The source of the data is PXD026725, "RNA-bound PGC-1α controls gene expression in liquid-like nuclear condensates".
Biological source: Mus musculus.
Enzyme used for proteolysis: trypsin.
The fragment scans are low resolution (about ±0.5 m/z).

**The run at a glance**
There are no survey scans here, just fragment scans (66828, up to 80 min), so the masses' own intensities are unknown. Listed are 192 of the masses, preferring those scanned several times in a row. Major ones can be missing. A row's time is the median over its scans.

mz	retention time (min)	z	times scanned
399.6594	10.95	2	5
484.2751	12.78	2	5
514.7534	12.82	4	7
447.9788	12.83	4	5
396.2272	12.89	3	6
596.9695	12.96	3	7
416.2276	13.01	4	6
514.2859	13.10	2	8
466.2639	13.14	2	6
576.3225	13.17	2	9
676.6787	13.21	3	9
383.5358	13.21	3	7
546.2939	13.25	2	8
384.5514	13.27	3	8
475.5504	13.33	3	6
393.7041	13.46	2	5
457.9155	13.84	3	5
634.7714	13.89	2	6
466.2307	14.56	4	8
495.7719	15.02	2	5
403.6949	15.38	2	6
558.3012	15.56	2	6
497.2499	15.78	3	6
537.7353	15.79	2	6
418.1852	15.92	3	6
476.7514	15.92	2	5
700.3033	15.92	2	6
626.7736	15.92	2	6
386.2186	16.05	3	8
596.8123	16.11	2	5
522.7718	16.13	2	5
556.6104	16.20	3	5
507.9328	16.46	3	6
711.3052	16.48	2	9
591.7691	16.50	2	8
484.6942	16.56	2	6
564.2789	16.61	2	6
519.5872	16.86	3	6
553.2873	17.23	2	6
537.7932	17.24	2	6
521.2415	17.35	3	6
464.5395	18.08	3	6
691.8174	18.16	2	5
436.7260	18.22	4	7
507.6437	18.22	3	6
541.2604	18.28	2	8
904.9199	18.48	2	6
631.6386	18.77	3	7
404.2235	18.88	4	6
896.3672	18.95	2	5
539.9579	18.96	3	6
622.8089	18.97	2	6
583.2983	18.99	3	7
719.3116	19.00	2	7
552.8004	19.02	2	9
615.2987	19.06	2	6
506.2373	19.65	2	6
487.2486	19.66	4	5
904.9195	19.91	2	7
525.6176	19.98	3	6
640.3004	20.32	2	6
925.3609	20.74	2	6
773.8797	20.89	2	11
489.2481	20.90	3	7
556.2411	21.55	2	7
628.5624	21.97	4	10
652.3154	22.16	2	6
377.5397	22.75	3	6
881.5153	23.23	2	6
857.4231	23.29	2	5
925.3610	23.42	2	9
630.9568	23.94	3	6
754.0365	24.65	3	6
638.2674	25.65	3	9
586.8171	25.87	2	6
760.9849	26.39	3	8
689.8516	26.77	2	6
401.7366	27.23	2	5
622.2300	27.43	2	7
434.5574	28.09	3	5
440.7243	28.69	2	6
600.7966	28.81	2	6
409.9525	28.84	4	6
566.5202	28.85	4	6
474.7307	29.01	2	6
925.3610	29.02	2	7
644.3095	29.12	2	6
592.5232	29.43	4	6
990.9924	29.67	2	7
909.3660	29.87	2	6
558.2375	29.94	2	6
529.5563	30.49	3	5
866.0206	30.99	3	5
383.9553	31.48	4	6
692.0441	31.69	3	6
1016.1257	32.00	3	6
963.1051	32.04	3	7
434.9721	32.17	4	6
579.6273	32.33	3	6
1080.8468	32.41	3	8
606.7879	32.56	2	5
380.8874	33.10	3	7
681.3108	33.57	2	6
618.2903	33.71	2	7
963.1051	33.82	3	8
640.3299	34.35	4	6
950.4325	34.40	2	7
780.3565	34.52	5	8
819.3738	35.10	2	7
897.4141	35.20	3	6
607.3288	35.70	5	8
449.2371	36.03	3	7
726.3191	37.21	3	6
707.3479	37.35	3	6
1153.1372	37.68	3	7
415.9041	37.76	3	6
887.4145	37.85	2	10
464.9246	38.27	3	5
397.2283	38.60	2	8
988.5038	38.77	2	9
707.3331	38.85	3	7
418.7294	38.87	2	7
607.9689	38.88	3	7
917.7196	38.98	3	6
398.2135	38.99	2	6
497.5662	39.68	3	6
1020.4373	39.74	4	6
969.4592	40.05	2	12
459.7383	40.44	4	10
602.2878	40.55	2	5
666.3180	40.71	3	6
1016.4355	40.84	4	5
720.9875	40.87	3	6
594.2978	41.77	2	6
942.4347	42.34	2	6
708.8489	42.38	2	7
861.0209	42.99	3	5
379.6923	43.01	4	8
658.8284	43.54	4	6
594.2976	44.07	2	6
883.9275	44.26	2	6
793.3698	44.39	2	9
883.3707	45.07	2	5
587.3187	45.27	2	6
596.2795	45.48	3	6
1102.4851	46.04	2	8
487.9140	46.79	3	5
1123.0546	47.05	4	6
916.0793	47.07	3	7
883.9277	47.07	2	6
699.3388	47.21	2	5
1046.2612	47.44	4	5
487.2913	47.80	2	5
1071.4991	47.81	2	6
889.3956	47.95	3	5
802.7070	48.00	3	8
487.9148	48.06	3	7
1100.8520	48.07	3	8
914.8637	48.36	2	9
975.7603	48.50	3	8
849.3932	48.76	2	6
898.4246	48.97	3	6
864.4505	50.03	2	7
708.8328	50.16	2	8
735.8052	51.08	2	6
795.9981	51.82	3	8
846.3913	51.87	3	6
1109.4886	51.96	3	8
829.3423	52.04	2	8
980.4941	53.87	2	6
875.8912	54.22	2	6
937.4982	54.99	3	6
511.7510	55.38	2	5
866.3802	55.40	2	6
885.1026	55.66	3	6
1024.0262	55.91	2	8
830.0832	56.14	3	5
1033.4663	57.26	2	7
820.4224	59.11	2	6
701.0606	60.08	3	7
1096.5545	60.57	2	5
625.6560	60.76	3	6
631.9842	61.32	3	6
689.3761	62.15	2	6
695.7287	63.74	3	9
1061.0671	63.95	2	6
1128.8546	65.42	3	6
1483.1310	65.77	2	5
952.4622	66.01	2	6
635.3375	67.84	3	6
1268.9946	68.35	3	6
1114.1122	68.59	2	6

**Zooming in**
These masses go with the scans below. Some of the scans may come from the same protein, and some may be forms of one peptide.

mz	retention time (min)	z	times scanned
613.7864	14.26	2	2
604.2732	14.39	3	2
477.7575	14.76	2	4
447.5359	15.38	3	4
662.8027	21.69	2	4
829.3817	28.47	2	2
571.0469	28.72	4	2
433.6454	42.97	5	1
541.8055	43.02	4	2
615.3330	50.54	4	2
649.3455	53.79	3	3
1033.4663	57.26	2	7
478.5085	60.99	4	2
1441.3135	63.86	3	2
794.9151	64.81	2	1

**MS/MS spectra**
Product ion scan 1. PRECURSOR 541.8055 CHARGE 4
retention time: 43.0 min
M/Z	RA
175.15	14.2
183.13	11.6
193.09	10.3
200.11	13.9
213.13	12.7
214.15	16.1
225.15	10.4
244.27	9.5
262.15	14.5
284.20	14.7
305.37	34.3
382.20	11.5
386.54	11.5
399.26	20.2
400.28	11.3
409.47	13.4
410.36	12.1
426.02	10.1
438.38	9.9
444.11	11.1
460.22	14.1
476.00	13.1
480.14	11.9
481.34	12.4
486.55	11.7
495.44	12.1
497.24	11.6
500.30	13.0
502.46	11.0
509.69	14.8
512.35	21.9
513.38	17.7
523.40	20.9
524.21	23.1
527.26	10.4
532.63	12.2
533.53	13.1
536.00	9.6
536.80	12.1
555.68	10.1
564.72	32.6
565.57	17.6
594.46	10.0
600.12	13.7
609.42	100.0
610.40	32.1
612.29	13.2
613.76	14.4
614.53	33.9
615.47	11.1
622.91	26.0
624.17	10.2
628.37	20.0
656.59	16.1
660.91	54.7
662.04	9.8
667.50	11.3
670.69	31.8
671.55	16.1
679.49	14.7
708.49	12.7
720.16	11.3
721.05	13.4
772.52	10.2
First choice: QLGSKDGPPHQVLVVPLHSR, near certain
Source protein: Pre-rRNA-processing protein TSR1 homolog (Tsr1, Q5SWD9)
Fragment matches:
mz,ion
609.42,y(5)
305.37,y(5)^2+
610.40,y(5) isotope
622.91,b(12)^2+ or y(17)^3+
512.35,y(4)
399.26,y(3)
214.15,a(2)
679.49,b(13)^2+ or y(19)^3+
262.15,y(2)
175.15,y(1)
708.49,y(6)
382.20,y(3)-17
225.15,b(2)-17

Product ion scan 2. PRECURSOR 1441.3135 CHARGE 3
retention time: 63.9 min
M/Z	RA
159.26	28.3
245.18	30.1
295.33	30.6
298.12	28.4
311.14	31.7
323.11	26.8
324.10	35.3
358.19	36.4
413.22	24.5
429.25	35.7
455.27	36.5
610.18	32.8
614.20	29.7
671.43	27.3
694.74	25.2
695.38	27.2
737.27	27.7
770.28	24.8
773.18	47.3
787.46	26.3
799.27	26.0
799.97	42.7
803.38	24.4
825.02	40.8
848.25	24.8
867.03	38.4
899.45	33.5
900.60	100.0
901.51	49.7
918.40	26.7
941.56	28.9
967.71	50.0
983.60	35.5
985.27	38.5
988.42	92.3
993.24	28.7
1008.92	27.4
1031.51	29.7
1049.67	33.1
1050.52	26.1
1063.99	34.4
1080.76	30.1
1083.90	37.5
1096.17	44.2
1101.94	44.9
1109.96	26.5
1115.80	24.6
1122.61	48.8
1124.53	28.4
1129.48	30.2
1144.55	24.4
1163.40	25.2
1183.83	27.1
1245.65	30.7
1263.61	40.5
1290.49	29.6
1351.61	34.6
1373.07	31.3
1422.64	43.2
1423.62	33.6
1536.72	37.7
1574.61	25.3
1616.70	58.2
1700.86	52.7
First choice: ADPDHQESLQTEAIPDPMEGEQTWPTEEELDEADDLLK, very likely
Source protein: Pre-rRNA-processing protein TSR1 homolog (Tsr1, Q5SWD9)
Fragment matches:
mz,ion
988.42,b(18)^2+
1616.70,y(14)
1422.64,b(13)
1351.61,b(12)
1423.62,b(13) isotope
1031.51,y(9)
993.24,b(9)
159.26,imm W
918.40,y(8)
1109.96,y(19)^2+
803.38,y(7)

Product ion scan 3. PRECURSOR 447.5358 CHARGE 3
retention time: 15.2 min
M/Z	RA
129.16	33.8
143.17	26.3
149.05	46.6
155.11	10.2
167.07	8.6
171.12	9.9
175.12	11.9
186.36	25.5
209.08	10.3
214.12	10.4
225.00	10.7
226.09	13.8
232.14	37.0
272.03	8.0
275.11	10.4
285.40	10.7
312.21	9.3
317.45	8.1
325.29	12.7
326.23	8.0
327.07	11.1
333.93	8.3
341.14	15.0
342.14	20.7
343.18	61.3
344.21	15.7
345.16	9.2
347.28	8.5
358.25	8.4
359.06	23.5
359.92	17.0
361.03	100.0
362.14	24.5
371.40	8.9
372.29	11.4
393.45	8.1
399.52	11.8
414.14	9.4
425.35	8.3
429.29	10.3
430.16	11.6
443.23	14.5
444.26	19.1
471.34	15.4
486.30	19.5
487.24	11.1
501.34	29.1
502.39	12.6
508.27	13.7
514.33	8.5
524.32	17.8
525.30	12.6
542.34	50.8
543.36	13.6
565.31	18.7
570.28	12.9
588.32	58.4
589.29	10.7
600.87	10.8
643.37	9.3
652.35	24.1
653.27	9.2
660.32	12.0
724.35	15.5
First choice: KNVEAM[Oxidation]SGM[Oxidation]EGR, near certain
Source protein: Troponin I, slow skeletal muscle (Tnni1, Q9WUZ5)
Fragment matches:
mz,ion
361.03,y(3)
343.18,y(3)-18
542.34,b(5)
232.14,y(2)
362.14,y(3) isotope
652.35,y(6)
565.31,y(5)
524.32,b(5)-18
471.34,b(4)
508.27,y(4)
543.36,b(5) isotope
175.12,y(1)
653.27,y(6) isotope

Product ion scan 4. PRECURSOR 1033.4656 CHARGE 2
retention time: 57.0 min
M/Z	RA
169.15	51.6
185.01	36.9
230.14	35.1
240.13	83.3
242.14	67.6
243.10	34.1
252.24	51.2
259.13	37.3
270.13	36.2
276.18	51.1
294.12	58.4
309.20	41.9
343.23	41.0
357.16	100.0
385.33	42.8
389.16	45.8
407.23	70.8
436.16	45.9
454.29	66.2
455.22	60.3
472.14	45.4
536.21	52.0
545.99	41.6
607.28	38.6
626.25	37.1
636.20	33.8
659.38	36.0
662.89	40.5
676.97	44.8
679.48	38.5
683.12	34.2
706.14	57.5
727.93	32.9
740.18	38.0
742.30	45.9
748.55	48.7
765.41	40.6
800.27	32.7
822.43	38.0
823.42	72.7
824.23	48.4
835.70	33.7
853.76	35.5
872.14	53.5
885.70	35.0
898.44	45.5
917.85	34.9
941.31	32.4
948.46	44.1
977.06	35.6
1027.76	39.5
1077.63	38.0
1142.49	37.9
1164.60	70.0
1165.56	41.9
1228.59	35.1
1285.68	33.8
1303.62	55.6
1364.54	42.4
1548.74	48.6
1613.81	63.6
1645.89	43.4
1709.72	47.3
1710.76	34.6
First choice: DSGPPPSTVSEAEFEEIM[Oxidation]K, very likely
Source protein: Cleavage and polyadenylation specificity factor subunit 7 (Cpsf7, Q8BTV2)
Fragment matches:
mz,ion
357.16,b(4)
407.23,y(3)
454.29,b(5)
294.12,y(2)
536.21,y(4)
1709.72,y(15)
436.16,b(5)-18
185.01,b(2)-18
1228.59,y(10)
1710.76,y(15) isotope
941.31,y(7)

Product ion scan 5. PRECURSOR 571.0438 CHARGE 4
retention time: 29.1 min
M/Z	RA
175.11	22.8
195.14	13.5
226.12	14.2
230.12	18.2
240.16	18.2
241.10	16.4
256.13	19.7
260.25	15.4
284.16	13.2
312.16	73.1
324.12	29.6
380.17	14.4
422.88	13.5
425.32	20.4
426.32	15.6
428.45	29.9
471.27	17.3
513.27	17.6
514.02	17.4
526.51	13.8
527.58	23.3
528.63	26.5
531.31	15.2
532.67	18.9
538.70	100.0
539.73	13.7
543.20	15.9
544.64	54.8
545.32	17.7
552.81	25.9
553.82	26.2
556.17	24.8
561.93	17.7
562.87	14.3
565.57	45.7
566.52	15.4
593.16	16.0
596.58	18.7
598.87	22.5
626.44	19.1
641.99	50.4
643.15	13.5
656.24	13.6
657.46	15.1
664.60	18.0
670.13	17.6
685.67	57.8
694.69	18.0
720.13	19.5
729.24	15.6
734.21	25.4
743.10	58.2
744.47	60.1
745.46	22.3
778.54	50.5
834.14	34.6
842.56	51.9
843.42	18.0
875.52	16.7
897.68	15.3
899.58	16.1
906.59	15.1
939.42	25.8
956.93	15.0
First choice: AALLTQQADSPEDREPQQKR, near certain
Source protein: Zinc phosphodiesterase ELAC protein 2 (Elac2, Q80Y81)
Fragment matches:
mz,ion
743.10,y(12)^2+
685.67,y(11)^2+
842.56,y(14)^2+
778.54,y(13)^2+
641.99,y(10)^2+
175.11,y(1)
256.13,b(3)
906.59,y(15)^2+
956.93,y(16)^2+
656.24,y(5)

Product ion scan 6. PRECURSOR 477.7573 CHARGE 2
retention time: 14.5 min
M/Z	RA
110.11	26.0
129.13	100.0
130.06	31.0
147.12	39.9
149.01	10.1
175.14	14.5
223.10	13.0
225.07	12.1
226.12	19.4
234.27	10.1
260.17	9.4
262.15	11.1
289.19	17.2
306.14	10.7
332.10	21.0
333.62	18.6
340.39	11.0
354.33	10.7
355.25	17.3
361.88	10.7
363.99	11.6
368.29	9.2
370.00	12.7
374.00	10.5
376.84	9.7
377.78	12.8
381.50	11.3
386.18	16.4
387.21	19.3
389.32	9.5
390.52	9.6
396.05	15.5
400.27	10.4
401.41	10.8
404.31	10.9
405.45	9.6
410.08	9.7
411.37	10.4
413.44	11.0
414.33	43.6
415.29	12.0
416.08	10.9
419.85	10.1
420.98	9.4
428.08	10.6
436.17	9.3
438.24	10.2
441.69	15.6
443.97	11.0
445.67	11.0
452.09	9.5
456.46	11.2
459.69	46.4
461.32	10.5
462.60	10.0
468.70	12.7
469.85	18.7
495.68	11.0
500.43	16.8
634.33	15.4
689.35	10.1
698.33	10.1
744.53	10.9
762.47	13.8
First choice: KKM[Oxidation]FDAAK, near certain
Source protein: Troponin I, slow skeletal muscle (Tnni1, Q9WUZ5)
Fragment matches:
mz,ion
129.13,y(1)-18
147.12,y(1)
387.21,b(3)-17 or y(4)-17
289.19,y(3)
386.18,b(3)-18 or y(4)-18
468.70,precursor-18^2+
404.31,b(3) or y(4)
698.33,y(6)

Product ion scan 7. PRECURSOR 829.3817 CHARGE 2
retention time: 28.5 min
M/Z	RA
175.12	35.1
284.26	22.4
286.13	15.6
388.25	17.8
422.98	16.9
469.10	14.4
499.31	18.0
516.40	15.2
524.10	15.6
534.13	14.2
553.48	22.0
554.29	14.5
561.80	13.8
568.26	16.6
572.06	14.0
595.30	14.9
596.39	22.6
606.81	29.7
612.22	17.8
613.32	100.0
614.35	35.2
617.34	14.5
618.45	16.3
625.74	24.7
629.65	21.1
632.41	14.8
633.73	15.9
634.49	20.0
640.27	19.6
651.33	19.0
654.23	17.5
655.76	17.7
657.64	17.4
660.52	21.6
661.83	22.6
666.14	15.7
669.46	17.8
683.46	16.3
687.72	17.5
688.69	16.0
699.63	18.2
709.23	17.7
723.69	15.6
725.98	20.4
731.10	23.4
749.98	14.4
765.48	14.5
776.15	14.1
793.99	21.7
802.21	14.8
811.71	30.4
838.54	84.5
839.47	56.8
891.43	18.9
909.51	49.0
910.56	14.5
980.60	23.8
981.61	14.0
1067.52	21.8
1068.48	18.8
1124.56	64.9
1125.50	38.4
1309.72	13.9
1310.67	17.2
First choice: FGGSGQGSAAPQPPEDR, near certain
Source protein: H/ACA ribonucleoprotein complex non-core subunit NAF1 (Naf1, Q3UMQ8)
Fragment matches:
mz,ion
613.32,y(5)
838.54,y(7)
1124.56,y(11)
839.47,y(7) isotope
909.51,y(8)
1125.50,y(11) isotope
614.35,y(5) isotope
175.12,y(1)
980.60,y(9)
1067.52,y(10)
891.43,y(8)-18
388.25,b(5)-18
516.40,y(4) or b(6)-18
595.30,y(5)-18
910.56,y(8) isotope
981.61,y(9) isotope
1309.72,y(13)

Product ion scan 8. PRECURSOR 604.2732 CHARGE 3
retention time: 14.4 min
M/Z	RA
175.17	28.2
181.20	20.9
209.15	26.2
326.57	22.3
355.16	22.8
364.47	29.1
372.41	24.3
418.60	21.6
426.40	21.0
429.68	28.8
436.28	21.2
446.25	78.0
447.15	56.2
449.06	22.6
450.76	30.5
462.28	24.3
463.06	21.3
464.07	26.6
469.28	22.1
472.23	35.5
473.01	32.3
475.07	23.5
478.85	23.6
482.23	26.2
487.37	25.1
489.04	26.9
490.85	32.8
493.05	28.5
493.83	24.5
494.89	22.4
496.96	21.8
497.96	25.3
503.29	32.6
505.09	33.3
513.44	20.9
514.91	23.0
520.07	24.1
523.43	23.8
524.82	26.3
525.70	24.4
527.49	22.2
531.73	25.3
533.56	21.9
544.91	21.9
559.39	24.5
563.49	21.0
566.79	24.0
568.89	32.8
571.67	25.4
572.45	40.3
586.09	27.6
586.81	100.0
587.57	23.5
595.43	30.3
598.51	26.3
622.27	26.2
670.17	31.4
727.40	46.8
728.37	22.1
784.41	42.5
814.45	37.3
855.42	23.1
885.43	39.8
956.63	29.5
First choice: NRTYSSSGSSGGSHPSSR, near certain
Source protein: Abl interactor 2 (Abi2, P62484)
Fragment matches:
mz,ion
446.25,y(4)
727.40,y(7)
784.41,y(8)
670.17,y(6)
595.43,y(13)^2+
175.17,y(1)
598.51,precursor-18^3+
622.27,b(5)
355.16,b(6)^2+ or b(3)-17
728.37,y(7) isotope
436.28,y(9)^2+

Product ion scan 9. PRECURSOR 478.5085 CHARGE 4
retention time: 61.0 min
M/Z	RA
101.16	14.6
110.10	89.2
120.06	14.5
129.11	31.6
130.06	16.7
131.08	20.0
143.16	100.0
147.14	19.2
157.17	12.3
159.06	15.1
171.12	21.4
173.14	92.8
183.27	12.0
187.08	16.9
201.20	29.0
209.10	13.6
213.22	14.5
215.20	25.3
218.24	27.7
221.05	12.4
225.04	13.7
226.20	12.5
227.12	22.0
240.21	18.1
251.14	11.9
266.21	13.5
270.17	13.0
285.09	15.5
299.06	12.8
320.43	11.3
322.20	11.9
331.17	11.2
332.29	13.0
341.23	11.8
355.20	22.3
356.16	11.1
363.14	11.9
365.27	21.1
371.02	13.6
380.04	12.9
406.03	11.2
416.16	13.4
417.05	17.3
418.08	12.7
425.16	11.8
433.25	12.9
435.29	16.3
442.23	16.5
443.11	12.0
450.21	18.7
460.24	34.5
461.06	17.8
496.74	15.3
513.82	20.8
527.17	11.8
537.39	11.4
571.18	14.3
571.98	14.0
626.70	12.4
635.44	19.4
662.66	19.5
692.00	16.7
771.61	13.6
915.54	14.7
First choice: GLSLSALQDLC[Carbamidomethyl]RELHAK, near certain
Source protein: Troponin I, slow skeletal muscle (Tnni1, Q9WUZ5)
Fragment matches:
mz,ion
143.16,a(2)
110.10,imm H
129.11,y(1)-18
218.24,y(2)
355.20,y(3)
171.12,b(2)
513.82,y(8)^2+
635.44,y(10)^2+
147.14,y(1)
240.21,b(3)-18
692.00,y(11)^2+

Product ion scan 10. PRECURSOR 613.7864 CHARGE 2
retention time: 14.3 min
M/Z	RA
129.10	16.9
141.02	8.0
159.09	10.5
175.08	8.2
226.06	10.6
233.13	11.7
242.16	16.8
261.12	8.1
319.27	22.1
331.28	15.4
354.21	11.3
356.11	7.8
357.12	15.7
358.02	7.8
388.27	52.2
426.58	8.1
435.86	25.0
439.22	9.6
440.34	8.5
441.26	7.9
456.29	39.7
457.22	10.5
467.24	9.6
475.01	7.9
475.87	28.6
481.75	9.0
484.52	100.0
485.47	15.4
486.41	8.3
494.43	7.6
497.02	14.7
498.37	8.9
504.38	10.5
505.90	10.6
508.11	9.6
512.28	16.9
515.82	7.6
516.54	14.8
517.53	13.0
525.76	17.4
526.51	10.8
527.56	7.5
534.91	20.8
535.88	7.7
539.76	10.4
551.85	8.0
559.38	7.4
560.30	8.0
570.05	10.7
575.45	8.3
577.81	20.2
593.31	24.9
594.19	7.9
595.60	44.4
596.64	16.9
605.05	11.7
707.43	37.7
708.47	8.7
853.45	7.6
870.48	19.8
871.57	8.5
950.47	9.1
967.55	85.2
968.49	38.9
First choice: ASTPYNHHGSR, near certain
Source protein: Cleavage and polyadenylation specificity factor subunit 7 (Cpsf7, Q8BTV2)
Fragment matches:
mz,ion
484.52,y(8)^2+
967.55,y(8)
456.29,y(4)
968.49,y(8) isotope
707.43,y(6)
435.86,y(7)^2+
593.31,y(5)
319.27,y(3)
534.91,y(9)^2+
870.48,y(7)
242.16,b(3)-18
357.12,b(4)
605.05,precursor-18^2+
354.21,y(6)^2+
457.22,y(4) isotope
159.09,b(2)
950.47,y(8)-17
708.47,y(6) isotope
871.57,y(7) isotope
175.08,y(1)
594.19,y(5) isotope
853.45,y(7)-17

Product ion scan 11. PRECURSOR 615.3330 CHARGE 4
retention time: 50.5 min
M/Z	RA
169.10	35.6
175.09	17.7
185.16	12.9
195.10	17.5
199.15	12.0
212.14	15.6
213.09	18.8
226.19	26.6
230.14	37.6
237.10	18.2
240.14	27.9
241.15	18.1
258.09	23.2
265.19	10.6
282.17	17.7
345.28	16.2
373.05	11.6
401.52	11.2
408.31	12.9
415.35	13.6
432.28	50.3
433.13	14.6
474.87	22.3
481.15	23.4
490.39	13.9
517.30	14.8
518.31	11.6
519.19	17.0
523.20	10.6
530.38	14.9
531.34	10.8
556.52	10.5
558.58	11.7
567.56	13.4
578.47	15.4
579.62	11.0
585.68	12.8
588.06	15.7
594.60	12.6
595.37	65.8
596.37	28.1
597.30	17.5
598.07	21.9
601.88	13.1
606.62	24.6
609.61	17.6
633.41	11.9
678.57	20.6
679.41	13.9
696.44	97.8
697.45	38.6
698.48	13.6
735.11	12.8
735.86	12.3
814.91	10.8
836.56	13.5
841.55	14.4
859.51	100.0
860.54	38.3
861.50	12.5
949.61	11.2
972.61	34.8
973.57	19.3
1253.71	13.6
First choice: QEPAPKPNNKTPAILYTYSGLR, near certain
Source protein: Cleavage and polyadenylation specificity factor subunit 7 (Cpsf7, Q8BTV2)
Fragment matches:
mz,ion
859.51,y(7)
696.44,y(6)
595.37,y(5)
432.28,y(4)
697.45,y(6) isotope
860.54,y(7) isotope
230.14,a(2)
972.61,y(8)
596.37,y(5) isotope
240.14,b(2)-18
258.09,b(2)
973.57,y(8) isotope
175.09,y(1)
345.28,y(3)
433.13,y(4) isotope
1253.71,y(11)
408.31,b(4)-18
633.41,b(6)-18
523.20,b(5)

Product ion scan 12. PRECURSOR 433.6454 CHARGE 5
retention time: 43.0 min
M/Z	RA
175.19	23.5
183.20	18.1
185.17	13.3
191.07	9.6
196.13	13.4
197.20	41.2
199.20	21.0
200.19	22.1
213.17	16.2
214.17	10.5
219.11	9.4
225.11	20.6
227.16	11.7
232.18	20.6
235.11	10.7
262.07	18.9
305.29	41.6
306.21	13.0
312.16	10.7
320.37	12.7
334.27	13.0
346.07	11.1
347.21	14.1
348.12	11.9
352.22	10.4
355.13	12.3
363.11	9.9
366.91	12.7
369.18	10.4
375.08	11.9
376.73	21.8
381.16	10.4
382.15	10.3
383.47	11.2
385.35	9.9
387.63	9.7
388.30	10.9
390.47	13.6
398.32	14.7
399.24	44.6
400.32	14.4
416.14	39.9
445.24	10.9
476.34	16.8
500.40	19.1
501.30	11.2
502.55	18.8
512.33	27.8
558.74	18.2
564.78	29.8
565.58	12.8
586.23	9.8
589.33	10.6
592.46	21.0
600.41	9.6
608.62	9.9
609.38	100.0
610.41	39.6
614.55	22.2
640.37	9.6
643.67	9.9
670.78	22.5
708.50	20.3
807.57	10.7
Same neutral mass as scan 1, in a different charge state and at about the same time. The peaks in common include that scan's y(1), y(3), y(4), y(5), y(5)^2+ and y(6).
First choice: QLGSKDGPPHQVLVVPLHSR, very likely
Source protein: Pre-rRNA-processing protein TSR1 homolog (Tsr1, Q5SWD9)
Fragment matches:
mz,ion
609.38,y(5)
399.24,y(3)
305.29,y(5)^2+
610.41,y(5) isotope
512.33,y(4)
175.19,y(1)
225.11,b(2)-17
708.50,y(6)
400.32,y(3) isotope
807.57,y(7)
369.18,b(4)-17

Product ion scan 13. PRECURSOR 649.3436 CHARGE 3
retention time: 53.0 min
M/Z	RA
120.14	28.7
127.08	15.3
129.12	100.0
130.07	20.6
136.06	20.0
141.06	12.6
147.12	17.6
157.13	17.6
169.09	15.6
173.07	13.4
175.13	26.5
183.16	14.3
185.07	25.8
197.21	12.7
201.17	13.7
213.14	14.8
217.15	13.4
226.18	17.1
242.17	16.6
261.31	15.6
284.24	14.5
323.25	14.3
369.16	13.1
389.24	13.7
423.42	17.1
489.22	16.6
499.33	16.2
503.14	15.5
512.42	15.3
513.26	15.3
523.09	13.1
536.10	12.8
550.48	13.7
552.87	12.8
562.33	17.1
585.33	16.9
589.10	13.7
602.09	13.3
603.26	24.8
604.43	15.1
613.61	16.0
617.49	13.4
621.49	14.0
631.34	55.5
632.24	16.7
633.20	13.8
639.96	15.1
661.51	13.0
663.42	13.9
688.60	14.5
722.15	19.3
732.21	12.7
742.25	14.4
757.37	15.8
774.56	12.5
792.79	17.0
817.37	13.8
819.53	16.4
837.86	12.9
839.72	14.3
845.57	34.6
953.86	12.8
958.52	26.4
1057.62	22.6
First choice: KIAWM[Oxidation]SIHEGNVTTKSK, near certain
Source protein: Taste receptor type 2 member 120 (Tas2r120, Q7M721)
Fragment matches:
mz,ion
129.12,y(1)-18
157.13,b(3)^2+
147.12,y(1)
585.33,b(10)^2+
242.17,b(2)
499.33,b(4)
663.42,y(6)
217.15,y(2)-17

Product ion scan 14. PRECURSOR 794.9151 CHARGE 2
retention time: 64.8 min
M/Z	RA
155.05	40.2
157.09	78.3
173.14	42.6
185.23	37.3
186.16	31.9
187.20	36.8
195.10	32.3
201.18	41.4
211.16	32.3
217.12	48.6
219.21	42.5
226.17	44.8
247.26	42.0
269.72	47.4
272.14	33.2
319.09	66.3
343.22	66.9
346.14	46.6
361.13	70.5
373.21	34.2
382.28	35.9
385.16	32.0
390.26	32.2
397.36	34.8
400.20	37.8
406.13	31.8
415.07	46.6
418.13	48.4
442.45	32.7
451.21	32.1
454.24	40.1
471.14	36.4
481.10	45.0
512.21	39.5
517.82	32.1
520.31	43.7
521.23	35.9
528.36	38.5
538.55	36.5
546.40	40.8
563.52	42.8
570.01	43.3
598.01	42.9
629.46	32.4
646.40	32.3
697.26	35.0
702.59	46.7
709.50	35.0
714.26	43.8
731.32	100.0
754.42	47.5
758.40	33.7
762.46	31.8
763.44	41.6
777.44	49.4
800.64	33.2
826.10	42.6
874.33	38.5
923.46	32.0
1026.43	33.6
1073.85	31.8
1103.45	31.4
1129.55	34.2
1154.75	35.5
First choice: [Acetyl]-M[Oxidation]EVVEAAAQLQTLK, very likely
Source protein: H/ACA ribonucleoprotein complex non-core subunit NAF1 (Naf1, Q3UMQ8)
Fragment matches:
mz,ion
361.13,y(3)
319.09,b(2)
418.13,b(3)
646.40,b(5)
390.26,a(3)

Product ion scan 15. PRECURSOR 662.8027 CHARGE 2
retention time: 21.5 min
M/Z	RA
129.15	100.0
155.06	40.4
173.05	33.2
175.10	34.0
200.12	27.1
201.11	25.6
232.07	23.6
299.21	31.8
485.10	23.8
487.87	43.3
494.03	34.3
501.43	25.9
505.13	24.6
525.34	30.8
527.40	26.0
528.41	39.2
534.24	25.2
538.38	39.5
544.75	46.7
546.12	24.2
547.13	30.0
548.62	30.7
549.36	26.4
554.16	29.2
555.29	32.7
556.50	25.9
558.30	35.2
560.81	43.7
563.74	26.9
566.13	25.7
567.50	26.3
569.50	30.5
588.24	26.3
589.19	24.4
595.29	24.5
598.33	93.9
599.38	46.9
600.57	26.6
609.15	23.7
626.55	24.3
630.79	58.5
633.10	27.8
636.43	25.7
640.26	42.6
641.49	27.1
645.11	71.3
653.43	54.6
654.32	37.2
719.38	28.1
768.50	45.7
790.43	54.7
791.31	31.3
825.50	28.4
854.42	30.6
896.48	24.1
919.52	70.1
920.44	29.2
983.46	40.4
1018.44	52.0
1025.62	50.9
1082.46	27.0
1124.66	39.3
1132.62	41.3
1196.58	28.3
Relative to scan 3, the neutral mass is about 15.99 Da lighter. Recurring here: that scan's y(1) and y(2). Moved by the same mass: scan 3's y(5) to 549.36, y(6) to 636.43.
First choice: KNVEAM[Oxidation]SGMEGR, near certain
Source protein: Troponin I, slow skeletal muscle (Tnni1, Q9WUZ5)
Fragment matches:
mz,ion
983.46,y(9)
175.10,y(1)
525.34,b(5)-17
854.42,y(8)
1196.58,y(11)
1082.46,y(10)
549.36,y(5)
636.43,y(6)
232.07,y(2)

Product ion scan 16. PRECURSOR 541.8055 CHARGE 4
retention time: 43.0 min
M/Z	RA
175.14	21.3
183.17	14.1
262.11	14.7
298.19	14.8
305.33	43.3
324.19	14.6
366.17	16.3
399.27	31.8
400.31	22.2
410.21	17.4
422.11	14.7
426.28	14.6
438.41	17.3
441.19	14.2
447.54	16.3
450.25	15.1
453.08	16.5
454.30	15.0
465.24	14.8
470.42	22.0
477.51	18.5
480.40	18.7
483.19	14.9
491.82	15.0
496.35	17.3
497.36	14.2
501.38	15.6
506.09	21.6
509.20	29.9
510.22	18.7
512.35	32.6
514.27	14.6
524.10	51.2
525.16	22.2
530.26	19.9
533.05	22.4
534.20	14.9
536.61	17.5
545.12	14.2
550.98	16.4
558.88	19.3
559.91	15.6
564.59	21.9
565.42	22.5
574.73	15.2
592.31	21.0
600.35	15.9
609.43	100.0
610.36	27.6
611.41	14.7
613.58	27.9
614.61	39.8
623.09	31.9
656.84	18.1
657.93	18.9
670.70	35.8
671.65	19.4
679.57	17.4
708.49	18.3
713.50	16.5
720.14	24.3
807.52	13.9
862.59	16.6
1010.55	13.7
The same precursor as scan 1 and at about the same time. Recurring here: that scan's y(1), y(2), y(3), y(4), y(5), y(5)^2+ and y(6).
First choice: QLGSKDGPPHQVLVVPLHSR, near certain
Source protein: Pre-rRNA-processing protein TSR1 homolog (Tsr1, Q5SWD9)
Fragment matches:
mz,ion
609.43,y(5)
305.33,y(5)^2+
670.70,b(13)-18^2+
512.35,y(4)
623.09,b(12)^2+
399.27,y(3)
610.36,y(5) isotope
175.14,y(1)
708.49,y(6)
679.57,b(13)^2+ or y(19)^3+
496.35,b(5)-18
574.73,y(10)^2+
262.11,y(2)
514.27,b(5)
807.52,y(7)

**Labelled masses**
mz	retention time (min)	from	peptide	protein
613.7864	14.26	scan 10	ASTPYNHHGSR	Cpsf7
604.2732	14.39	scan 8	NRTYSSSGSSGGSHPSSR	Abi2
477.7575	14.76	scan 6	KKM[Oxidation]FDAAK	Tnni1
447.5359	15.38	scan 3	KNVEAM[Oxidation]SGM[Oxidation]EGR	Tnni1
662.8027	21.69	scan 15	KNVEAM[Oxidation]SGMEGR	Tnni1
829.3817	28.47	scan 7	FGGSGQGSAAPQPPEDR	Naf1
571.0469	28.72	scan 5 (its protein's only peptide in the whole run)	AALLTQQADSPEDREPQQKR	Elac2 (rests on one peptide)
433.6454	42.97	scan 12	QLGSKDGPPHQVLVVPLHSR	Tsr1
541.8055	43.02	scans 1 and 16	QLGSKDGPPHQVLVVPLHSR	Tsr1
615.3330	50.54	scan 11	QEPAPKPNNKTPAILYTYSGLR	Cpsf7
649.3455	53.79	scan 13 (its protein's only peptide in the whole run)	KIAWM[Oxidation]SIHEGNVTTKSK	Tas2r120 (rests on one peptide)
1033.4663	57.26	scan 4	DSGPPPSTVSEAEFEEIM[Oxidation]K	Cpsf7
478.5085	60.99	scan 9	GLSLSALQDLC[Carbamidomethyl]RELHAK	Tnni1
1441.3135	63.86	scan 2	ADPDHQESLQTEAIPDPMEGEQTWPTEEELDEADDLLK	Tsr1
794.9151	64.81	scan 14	[Acetyl]-M[Oxidation]EVVEAAAQLQTLK	Naf1

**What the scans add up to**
- Scans 1, 2, 12 and 16: 2 peptides of Pre-rRNA-processing protein TSR1 homolog (Tsr1, Q5SWD9). These scans cover residues 74-93 and 347-384 of its 803 residues.
- Scans 3, 6, 9 and 15: 3 peptides of Troponin I, slow skeletal muscle (Tnni1, Q9WUZ5). These scans cover residues 56-72 and 163-182 of its 187 residues.
- Scans 4, 10 and 11: 3 peptides of Cleavage and polyadenylation specificity factor subunit 7 (Cpsf7, Q8BTV2). These scans cover residues 57-78 and 313-342 of its 471 residues.
- Scans 7 and 14: 2 peptides of H/ACA ribonucleoprotein complex non-core subunit NAF1 (Naf1, Q3UMQ8). These scans cover residues 1-31 of its 489 residues.